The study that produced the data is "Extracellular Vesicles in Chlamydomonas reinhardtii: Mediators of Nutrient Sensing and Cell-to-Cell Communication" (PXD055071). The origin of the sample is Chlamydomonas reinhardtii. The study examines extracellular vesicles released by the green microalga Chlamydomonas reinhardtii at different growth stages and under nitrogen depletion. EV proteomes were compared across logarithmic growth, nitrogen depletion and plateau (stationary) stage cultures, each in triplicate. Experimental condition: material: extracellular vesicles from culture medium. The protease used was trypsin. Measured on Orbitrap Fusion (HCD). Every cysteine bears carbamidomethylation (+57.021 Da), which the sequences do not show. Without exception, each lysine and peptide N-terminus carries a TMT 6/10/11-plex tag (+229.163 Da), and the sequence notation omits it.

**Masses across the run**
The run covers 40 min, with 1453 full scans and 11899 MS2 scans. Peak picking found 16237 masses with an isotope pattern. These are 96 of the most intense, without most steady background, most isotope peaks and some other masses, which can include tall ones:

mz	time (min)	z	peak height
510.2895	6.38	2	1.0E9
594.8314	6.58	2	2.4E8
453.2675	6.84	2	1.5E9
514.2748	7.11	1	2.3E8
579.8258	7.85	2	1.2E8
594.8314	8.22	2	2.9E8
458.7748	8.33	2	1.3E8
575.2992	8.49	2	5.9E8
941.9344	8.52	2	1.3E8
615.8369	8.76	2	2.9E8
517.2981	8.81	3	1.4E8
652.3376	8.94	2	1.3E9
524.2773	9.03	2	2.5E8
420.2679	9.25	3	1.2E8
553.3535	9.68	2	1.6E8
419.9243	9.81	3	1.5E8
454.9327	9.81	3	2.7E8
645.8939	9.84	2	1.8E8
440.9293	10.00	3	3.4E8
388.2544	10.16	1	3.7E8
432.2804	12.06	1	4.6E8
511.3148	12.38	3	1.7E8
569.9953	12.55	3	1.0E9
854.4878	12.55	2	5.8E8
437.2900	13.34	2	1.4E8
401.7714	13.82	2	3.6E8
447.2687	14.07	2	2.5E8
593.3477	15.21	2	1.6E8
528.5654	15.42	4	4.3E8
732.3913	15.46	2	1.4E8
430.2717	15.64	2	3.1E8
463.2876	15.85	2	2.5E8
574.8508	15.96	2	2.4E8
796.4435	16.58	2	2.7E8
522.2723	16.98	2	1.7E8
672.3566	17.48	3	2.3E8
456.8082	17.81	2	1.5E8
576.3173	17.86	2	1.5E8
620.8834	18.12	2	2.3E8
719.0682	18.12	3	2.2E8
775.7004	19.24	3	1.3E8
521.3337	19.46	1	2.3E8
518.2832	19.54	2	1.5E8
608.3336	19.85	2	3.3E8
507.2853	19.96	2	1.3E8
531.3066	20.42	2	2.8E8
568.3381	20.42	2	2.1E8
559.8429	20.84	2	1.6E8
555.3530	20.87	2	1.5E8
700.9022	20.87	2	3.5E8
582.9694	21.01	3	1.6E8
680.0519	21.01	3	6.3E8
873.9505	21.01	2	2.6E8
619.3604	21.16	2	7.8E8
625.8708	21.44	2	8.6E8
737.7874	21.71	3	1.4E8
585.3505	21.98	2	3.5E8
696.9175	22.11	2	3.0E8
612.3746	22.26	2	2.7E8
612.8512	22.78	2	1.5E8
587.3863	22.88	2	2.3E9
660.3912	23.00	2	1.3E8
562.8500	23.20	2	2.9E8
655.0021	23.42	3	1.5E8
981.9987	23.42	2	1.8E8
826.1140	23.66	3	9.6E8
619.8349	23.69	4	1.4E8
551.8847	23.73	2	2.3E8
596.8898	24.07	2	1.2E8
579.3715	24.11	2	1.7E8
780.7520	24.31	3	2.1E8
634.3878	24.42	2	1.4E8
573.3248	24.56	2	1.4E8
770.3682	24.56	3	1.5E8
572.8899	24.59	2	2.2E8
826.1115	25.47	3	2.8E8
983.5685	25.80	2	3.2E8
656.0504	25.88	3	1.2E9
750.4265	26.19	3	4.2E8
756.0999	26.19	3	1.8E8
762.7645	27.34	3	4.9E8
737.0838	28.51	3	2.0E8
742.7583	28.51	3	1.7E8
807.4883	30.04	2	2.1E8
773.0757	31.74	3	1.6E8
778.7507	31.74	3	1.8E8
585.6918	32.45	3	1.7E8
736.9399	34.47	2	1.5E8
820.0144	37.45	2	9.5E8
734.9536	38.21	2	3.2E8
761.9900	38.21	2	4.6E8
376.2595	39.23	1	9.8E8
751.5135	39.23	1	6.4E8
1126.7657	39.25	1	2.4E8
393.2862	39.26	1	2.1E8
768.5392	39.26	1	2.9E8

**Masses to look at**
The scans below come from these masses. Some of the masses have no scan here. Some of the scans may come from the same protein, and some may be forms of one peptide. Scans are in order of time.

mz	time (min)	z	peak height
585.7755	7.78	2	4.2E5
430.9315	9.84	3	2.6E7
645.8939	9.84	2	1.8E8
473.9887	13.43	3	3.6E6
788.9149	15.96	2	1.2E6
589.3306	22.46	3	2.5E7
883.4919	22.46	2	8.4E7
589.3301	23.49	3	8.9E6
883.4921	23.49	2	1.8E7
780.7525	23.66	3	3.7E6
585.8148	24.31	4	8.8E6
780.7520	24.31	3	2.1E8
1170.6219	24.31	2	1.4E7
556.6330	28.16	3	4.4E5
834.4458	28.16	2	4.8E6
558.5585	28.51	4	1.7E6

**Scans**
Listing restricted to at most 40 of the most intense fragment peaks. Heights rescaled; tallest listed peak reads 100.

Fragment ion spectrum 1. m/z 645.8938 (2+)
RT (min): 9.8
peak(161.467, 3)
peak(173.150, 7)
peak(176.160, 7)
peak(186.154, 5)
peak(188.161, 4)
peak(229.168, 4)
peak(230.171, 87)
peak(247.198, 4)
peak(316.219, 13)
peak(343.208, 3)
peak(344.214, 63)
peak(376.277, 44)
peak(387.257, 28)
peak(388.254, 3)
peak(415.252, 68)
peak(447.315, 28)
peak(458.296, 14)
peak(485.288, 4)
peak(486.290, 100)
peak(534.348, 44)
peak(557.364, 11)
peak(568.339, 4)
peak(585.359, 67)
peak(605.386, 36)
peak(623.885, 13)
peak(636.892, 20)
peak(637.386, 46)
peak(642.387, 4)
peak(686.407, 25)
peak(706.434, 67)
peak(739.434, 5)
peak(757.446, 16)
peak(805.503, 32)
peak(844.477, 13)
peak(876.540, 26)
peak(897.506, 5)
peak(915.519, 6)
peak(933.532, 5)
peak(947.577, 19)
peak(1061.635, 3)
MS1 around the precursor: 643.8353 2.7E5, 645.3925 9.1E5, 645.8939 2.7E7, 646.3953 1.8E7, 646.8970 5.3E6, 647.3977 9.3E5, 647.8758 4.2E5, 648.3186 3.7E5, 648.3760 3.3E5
Peak annotations:
  230.171 cleaved tag
  316.219 a1
  344.214 b1
  376.277 y1
  387.257 a2
  415.252 b2
  447.315 y2
  458.296 a3
  486.290 b3
  534.348 y3
  557.364 a4
  585.359 b4
  605.386 y4
  636.892 parent-H2O 2+
  637.386 parent-NH3 2+
  686.407 b5
  706.434 y5
  739.434 b6-H2O
  757.446 b6
  805.503 y6
  844.477 b7
  876.540 y7
  897.506 b8-H2O
  915.519 b8
  947.577 y8
Rank 1: NAAVTASAK
Chance of being right: 0.99

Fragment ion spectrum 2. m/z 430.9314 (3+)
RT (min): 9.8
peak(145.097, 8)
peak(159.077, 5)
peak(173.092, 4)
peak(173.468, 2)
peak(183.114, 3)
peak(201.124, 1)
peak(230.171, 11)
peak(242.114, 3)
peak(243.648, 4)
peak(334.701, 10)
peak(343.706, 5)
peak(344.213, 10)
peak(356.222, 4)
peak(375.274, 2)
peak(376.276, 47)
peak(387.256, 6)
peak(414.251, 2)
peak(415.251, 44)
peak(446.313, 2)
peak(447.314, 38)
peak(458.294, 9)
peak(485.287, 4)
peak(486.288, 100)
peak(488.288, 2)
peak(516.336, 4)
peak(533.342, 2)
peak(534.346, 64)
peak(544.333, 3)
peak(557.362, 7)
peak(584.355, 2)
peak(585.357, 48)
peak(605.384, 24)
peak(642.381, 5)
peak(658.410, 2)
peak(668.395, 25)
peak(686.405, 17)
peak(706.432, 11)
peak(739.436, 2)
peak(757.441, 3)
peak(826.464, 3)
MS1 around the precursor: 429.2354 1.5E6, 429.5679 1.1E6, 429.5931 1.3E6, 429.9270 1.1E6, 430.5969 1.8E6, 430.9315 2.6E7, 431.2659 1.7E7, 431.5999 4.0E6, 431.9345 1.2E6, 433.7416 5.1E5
Same neutral mass as scan 1, at another charge and at about the same time. Shared peaks include scan 1's b4, b5, b6, y1, y2, y3, y4 and y5.
Peak annotations:
  145.097 int TA-CO
  159.077 int AS
  173.092 int TA
  183.114 int VT-H2O
  201.124 int VT
  230.171 cleaved tag
  344.213 b1
  376.276 y1
  387.256 a2
  415.251 b2
  447.314 y2
  458.294 a3
  486.288 b3
  516.336 y3-H2O
  534.346 y3
  557.362 a4
  585.357 b4
  605.384 y4
  658.410 a5
  668.395 b5-H2O
  686.405 b5
  706.432 y5
  739.436 b6-H2O
  757.441 b6
  826.464 b7-H2O
Rank 1: NAAVTASAK
Chance of being right: 0.99

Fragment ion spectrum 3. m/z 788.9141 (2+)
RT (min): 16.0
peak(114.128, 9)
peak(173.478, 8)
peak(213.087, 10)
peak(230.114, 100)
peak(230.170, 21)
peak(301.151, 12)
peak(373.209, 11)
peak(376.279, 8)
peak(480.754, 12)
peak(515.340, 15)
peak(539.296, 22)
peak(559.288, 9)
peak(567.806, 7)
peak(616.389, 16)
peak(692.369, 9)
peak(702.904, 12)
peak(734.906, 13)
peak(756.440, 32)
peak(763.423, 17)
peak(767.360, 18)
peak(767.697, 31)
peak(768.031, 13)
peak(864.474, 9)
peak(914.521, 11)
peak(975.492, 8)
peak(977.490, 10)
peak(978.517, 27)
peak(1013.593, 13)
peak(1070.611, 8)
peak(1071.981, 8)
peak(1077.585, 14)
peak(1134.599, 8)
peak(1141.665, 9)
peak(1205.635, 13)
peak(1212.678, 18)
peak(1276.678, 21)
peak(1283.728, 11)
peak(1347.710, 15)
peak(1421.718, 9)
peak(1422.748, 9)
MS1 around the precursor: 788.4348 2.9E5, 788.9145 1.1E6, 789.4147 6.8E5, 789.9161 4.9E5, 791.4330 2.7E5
Peak annotations:
  213.087 y2-NH3
  230.114 y2
  230.170 cleaved tag
  301.151 y3
  515.340 b3
  616.389 b4
  763.423 b5
  864.474 b6
  914.521 b7-CH4SO
  978.517 b7
  1070.611 b9-CH4SO
  1077.585 b8
  1134.599 b9
  1205.635 b10
  1212.678 b11-CH4SO
  1276.678 b11
  1347.710 b12
Rank 1: TALTM(+15.99)TNVGAAAPN
Chance of being right: 0.99

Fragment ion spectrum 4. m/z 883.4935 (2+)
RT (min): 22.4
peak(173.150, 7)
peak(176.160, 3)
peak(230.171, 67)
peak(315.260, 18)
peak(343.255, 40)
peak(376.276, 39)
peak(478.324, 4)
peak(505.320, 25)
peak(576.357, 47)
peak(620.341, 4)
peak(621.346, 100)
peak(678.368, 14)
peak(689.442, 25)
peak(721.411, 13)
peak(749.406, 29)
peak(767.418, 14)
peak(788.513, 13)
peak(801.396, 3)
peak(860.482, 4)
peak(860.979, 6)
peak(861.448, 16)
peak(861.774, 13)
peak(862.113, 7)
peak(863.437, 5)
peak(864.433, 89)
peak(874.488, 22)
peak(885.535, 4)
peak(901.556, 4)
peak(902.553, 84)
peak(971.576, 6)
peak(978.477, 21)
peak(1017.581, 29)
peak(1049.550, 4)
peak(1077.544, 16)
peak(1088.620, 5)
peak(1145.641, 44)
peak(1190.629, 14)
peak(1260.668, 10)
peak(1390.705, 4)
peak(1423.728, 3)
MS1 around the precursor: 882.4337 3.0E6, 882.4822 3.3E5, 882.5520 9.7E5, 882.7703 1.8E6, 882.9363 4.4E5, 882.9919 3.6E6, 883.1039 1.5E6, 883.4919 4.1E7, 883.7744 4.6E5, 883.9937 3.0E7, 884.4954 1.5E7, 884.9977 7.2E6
Peak annotations:
  230.171 cleaved tag
  315.260 a1
  343.255 b1
  376.276 y1
  478.324 a2
  505.320 y2
  576.357 y3
  621.346 b3
  678.368 b4
  689.442 y4
  721.411 a5
  749.406 b5
  788.513 y5
  864.433 b6
  874.488 parent-H2O 2+
  885.535 y6-NH3
  902.553 y6
  978.477 b7
  1017.581 y7
  1049.550 a8
  1077.544 b8
  1088.620 y8
  1145.641 y9
  1190.629 b9
  1260.668 y10
  1390.705 b11
  1423.728 y11
Rank 1: LYDGAN(+0.98)NVIAEK
Chance of being right: 0.99

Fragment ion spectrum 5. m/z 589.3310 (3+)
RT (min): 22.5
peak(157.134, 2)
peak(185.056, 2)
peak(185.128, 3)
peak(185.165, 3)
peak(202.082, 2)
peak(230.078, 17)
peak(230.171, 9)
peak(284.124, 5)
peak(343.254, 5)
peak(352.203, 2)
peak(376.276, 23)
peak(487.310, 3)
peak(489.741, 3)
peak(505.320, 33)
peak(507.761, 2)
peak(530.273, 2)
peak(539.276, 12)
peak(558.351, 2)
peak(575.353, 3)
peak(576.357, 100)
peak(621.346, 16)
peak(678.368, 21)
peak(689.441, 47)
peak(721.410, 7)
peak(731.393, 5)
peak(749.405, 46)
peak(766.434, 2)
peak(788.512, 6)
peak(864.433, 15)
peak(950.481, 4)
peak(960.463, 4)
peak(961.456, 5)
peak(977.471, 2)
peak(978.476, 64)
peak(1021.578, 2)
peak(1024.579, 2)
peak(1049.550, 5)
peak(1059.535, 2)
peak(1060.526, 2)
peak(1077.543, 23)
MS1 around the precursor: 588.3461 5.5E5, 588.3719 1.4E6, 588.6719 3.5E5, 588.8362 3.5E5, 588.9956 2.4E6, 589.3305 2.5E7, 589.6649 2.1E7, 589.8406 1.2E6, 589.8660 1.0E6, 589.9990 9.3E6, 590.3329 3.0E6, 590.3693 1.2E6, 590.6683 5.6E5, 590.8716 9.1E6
Same neutral mass as scan 4, at another charge and at about the same time. The peaks in common include scan 4's b6, b7, b8, y1, y2, y3, y4 and y5.
Peak annotations:
  157.134 int IA-CO
  185.128 int IA
  202.082 int N(+0.98)N-CO
  230.078 int N(+0.98)N
  230.171 cleaved tag
  343.254 b1
  376.276 y1
  487.310 y2-H2O
  505.320 y2
  558.351 y3-H2O
  576.357 y3
  621.346 b3
  678.368 b4
  689.441 y4
  721.410 a5
  731.393 b5-H2O
  749.405 b5
  788.512 y5
  864.433 b6
  950.481 a7
  960.463 b7-H2O
  961.456 b7-NH3
  978.476 b7
  1049.550 a8
  1059.535 b8-H2O
  1060.526 b8-NH3
  1077.543 b8
Rank 1: LYDGAN(+0.98)NVIAEK
Chance of being right: 0.90
Other candidates: LYDGANN(+0.98)VIAEK (prob. 0.05)
These differ only in where the modification sits.

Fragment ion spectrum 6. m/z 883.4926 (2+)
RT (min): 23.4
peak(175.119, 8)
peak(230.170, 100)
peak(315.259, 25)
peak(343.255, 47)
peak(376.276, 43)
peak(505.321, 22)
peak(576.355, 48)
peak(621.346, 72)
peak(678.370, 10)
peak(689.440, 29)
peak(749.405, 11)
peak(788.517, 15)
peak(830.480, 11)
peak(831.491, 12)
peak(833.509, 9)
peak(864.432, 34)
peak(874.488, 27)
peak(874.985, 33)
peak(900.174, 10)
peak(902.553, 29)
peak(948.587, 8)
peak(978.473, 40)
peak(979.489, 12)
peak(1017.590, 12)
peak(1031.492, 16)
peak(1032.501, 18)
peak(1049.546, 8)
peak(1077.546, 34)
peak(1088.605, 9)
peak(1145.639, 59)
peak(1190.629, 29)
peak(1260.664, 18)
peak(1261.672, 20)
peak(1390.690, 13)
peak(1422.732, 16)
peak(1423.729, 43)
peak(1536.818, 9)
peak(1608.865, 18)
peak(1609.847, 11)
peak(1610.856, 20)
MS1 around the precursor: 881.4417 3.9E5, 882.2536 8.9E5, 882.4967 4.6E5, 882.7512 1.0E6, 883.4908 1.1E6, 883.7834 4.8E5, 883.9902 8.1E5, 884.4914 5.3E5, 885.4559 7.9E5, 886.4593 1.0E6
Same neutral mass as scan 5, at another charge. The peaks in common include scan 5's b6, b7, b8, y1, y2, y3, y4 and y5.
Peak annotations:
  230.170 cleaved tag
  315.259 a1
  343.255 b1
  376.276 y1
  505.321 y2
  576.355 y3
  621.346 b3
  678.370 b4
  689.440 y4
  749.405 b5
  788.517 y5
  864.432 b6
  874.488 parent-H2O 2+
  874.985 parent-NH3 2+
  902.553 y6
  978.473 b7
  1017.590 y7
  1049.546 a8
  1077.546 b8
  1088.605 y8
  1145.639 y9
  1190.629 b9
  1260.664 y10
  1261.672 b10
  1423.729 y11
Rank 1: LYDGAN(+0.98)NVIAEK
Chance of being right: 0.99

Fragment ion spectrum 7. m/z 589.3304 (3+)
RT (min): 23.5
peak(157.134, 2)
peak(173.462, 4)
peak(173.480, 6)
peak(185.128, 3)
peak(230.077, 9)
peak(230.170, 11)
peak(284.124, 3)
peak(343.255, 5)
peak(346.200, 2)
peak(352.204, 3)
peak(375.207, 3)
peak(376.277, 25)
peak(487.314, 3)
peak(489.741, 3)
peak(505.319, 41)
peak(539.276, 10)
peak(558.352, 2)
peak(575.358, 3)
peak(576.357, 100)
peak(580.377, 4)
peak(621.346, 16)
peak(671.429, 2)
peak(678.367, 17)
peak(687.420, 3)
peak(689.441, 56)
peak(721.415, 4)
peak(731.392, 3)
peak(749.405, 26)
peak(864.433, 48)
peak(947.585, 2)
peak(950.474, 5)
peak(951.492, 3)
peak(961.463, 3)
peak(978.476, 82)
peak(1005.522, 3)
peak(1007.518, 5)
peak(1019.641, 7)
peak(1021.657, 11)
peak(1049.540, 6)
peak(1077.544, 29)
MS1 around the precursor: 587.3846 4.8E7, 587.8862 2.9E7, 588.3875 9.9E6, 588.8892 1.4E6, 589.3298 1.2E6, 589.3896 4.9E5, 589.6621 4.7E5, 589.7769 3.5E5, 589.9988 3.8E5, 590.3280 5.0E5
Same neutral mass as scan 6, in a different charge state and at about the same time. Recurring here: scan 6's b5, b6, b7, b8, y1, y2, y3 and y4.
Peak annotations:
  157.134 int IA-CO
  185.128 int IA
  230.077 int N(+0.98)N
  230.170 cleaved tag
  343.255 b1
  376.277 y1
  487.314 y2-H2O
  505.319 y2
  558.352 y3-H2O
  576.357 y3
  621.346 b3
  671.429 y4-H2O
  678.367 b4
  689.441 y4
  721.415 a5
  731.392 b5-H2O
  749.405 b5
  864.433 b6
  950.474 a7
  978.476 b7
  1077.544 b8
Rank 1: LYDGAN(+0.98)NVIAEK
Chance of being right: 0.95

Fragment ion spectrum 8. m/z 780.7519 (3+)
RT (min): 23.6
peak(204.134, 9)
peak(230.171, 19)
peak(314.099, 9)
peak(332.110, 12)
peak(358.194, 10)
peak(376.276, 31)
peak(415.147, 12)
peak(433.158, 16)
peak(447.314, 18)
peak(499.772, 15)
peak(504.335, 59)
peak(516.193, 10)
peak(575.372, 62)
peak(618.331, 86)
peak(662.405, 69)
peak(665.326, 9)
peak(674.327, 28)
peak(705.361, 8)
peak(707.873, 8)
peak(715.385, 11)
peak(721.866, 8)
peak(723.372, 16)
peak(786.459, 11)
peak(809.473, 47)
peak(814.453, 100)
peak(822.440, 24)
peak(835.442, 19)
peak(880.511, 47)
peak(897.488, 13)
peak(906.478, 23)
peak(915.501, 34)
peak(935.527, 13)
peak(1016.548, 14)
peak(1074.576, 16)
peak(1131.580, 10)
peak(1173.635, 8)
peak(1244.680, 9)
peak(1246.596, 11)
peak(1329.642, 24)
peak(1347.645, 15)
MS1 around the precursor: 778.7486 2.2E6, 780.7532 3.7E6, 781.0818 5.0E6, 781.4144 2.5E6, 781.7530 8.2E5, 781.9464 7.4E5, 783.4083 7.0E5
Peak annotations:
  230.171 cleaved tag
  314.099 int TDD-H2O
  332.110 int TDD
  376.276 y1
  433.158 int TTDD
  447.314 y2
  504.335 y3
  575.372 y4
  618.331 b4
  662.405 y5
  715.385 b5
  786.459 a6
  809.473 y6
  814.453 b6
  880.511 y7
  897.488 b7-H2O
  915.501 b7
  1016.548 b8
  1131.580 b9
  1246.596 b10
  1329.642 b11-H2O
  1347.645 b11
Rank 1: TTADPVTTDDTIAFSAGAK
Chance of being right: 0.99

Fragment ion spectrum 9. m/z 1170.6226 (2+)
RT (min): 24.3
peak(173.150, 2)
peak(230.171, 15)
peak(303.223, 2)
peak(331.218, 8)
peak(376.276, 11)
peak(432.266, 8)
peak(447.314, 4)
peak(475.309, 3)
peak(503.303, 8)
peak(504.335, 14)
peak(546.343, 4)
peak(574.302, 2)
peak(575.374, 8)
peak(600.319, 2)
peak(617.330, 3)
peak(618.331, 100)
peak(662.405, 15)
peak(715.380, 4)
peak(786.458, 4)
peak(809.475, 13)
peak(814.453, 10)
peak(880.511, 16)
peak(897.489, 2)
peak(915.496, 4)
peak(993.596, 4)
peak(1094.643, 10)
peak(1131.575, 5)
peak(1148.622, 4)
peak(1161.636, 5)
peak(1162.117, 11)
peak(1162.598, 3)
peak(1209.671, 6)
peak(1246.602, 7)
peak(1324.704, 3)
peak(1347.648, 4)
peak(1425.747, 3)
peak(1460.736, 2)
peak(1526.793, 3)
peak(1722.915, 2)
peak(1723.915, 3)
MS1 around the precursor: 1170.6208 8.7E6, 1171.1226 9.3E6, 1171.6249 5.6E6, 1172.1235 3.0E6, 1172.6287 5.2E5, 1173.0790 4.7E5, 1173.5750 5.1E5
Same neutral mass as scan 8, at another charge. Recurring here: that scan's b11, y1, y2, y3, y4, y5, y6 and y7.
Peak annotations:
  230.171 cleaved tag
  303.223 a1
  331.218 b1
  376.276 y1
  432.266 b2
  447.314 y2
  475.309 a3
  503.303 b3
  504.335 y3
  575.374 y4
  600.319 b4-H2O
  618.331 b4
  662.405 y5
  715.380 b5
  786.458 a6
  809.475 y6
  814.453 b6
  880.511 y7
  897.489 b7-H2O
  915.496 b7
  993.596 y8
  1094.643 y9
  1131.575 b9
  1162.117 parent-NH3 2+
  1209.671 y10
  1246.602 b10
  1324.704 y11
  1347.648 b11
  1425.747 y12
  1460.736 b12
  1526.793 y13
  1722.915 y15
  1723.915 y15 M+1
Rank 1: TTADPVTTDDTIAFSAGAK
Chance of being right: 0.99

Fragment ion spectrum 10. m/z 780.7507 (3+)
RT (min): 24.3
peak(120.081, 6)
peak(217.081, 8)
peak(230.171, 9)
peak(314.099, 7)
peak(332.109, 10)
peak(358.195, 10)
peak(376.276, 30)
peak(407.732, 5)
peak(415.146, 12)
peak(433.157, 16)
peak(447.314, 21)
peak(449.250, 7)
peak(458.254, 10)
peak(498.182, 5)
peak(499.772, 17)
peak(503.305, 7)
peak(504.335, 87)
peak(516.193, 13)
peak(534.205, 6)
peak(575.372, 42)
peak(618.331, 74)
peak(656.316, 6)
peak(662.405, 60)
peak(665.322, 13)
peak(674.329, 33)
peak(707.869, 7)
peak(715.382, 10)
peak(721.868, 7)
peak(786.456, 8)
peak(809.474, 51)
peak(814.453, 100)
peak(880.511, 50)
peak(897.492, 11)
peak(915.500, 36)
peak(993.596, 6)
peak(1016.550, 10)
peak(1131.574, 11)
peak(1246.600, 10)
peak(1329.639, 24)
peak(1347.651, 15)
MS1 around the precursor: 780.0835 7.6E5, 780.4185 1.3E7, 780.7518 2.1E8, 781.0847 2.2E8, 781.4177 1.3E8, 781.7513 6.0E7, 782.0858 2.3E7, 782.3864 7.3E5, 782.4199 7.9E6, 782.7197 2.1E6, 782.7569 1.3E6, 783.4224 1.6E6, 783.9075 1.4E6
Same neutral mass as scan 9, in a different charge state and at about the same time. The peaks in common include that scan's y1, y2, y3, y4, y5, y6, y7 and y8.
Peak annotations:
  120.081 imm(F)
  217.081 int TD
  230.171 cleaved tag
  314.099 int TDD-H2O
  332.109 int TDD
  376.276 y1
  433.157 int TTDD
  447.314 y2
  503.305 b3
  504.335 y3
  575.372 y4
  618.331 b4
  662.405 y5
  715.382 b5
  786.456 a6
  809.474 y6
  814.453 b6
  880.511 y7
  897.492 b7-H2O
  915.500 b7
  993.596 y8
  1016.550 b8
  1131.574 b9
  1246.600 b10
  1329.639 b11-H2O
  1347.651 b11
Rank 1: TTADPVTTDDTIAFSAGAK
Chance of being right: 0.99

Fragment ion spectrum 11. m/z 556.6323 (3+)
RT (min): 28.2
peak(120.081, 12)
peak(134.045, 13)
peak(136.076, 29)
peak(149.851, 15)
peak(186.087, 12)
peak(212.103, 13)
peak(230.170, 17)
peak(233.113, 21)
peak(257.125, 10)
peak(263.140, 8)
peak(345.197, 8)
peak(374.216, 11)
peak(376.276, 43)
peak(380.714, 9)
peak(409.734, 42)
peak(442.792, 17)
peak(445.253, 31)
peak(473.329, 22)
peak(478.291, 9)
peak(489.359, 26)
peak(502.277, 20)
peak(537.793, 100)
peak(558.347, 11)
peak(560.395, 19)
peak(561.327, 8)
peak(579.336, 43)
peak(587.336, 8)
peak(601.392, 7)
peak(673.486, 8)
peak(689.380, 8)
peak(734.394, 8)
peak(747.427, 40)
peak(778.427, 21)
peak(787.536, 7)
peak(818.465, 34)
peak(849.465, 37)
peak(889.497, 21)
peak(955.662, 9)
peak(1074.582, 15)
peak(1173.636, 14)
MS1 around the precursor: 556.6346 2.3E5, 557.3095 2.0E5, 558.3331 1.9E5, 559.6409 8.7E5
Peak annotations:
  120.081 imm(F)
  134.045 y1
  136.076 imm(Y)
  230.170 cleaved tag
  233.113 y2
  257.125 int AAN
  478.291 b2
  561.327 b3-H2O
  579.336 b3
  747.427 b5
  818.465 b6
  889.497 b7
  1074.582 b9
  1173.636 b10
Rank 1: TFTPAAANAVYVVD
Chance of being right: 0.99

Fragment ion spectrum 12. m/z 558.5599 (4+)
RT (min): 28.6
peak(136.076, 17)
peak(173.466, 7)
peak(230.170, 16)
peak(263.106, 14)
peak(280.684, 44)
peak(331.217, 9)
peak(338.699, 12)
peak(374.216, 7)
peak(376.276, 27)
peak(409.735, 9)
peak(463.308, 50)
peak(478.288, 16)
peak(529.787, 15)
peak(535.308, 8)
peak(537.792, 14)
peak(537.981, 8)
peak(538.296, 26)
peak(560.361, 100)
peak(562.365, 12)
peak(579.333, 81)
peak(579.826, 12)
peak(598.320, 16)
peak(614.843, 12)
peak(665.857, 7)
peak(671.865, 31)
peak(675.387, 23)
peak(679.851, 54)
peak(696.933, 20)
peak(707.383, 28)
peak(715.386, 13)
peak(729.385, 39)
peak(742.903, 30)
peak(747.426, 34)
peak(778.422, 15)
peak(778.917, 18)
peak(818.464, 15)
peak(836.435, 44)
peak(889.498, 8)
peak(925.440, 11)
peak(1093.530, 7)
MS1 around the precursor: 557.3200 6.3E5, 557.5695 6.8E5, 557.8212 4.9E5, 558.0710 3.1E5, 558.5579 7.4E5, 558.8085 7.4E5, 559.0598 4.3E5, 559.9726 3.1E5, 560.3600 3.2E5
Compared with scan 11, the neutral mass is about 563.34 Da heavier. Recurring here: that scan's b2, b3, b5, b6 and b7.
Peak annotations:
  136.076 imm(Y)
  230.170 cleaved tag
  280.684 y3 2+
  331.217 b1
  376.276 y1
  463.308 y2
  478.288 b2
  529.787 y7 2+
  560.361 y3
  579.333 b3
  614.843 y9 2+
  671.865 y10 2+
  707.383 y11 2+
  742.903 y12 2+
  747.426 b5
  778.422 y13 2+
  778.917 y13 2+ M+1
  818.464 b6
  889.498 b7
Rank 1: TFTPAAANAVYVVDPSK + a sodium ion in place of a proton (+21.982 Da) (site open)
Chance of being right: 0.90

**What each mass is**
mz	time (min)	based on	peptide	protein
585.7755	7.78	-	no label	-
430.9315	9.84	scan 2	NAAVTASAK	Tyrosine-protein kinase ephrin type A/B receptor-like domain-containing protein (A8J9H7)
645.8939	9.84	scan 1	NAAVTASAK	Tyrosine-protein kinase ephrin type A/B receptor-like domain-containing protein (A8J9H7)
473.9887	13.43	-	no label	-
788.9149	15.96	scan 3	TALTM(+15.99)TNVGAAAPN	Tyrosine-protein kinase ephrin type A/B receptor-like domain-containing protein (A8J9H7)
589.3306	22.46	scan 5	LYDGAN(+0.98)NVIAEK (site uncertain)	Tyrosine-protein kinase ephrin type A/B receptor-like domain-containing protein (A8J9H7)
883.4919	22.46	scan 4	LYDGAN(+0.98)NVIAEK	Tyrosine-protein kinase ephrin type A/B receptor-like domain-containing protein (A8J9H7)
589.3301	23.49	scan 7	LYDGAN(+0.98)NVIAEK	Tyrosine-protein kinase ephrin type A/B receptor-like domain-containing protein (A8J9H7)
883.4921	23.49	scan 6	LYDGAN(+0.98)NVIAEK	Tyrosine-protein kinase ephrin type A/B receptor-like domain-containing protein (A8J9H7)
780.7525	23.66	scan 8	TTADPVTTDDTIAFSAGAK	Tyrosine-protein kinase ephrin type A/B receptor-like domain-containing protein (A8J9H7)
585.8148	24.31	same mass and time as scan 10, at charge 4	TTADPVTTDDTIAFSAGAK	Tyrosine-protein kinase ephrin type A/B receptor-like domain-containing protein (A8J9H7)
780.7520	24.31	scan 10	TTADPVTTDDTIAFSAGAK	Tyrosine-protein kinase ephrin type A/B receptor-like domain-containing protein (A8J9H7)
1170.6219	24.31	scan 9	TTADPVTTDDTIAFSAGAK	Tyrosine-protein kinase ephrin type A/B receptor-like domain-containing protein (A8J9H7)
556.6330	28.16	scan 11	TFTPAAANAVYVVD	Tyrosine-protein kinase ephrin type A/B receptor-like domain-containing protein (A8J9H7)
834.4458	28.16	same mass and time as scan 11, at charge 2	TFTPAAANAVYVVD	Tyrosine-protein kinase ephrin type A/B receptor-like domain-containing protein (A8J9H7)
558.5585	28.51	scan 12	TFTPAAANAVYVVDPSK, carrying a sodium ion in place of a proton (+21.982 Da) at an undetermined site	Tyrosine-protein kinase ephrin type A/B receptor-like domain-containing protein (A8J9H7)

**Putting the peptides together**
- Scans 1, 2, 3, 4, 5, 6, 7, 8, 9, 10, 11 and 12: 6 peptides of Tyrosine-protein kinase ephrin type A/B receptor-like domain-containing protein (CHLRE_16g650600v5, A8J9H7). These scans cover residues 252-268, 363-374, 392-410, 433-446 and 778-786 of its 1987 residues.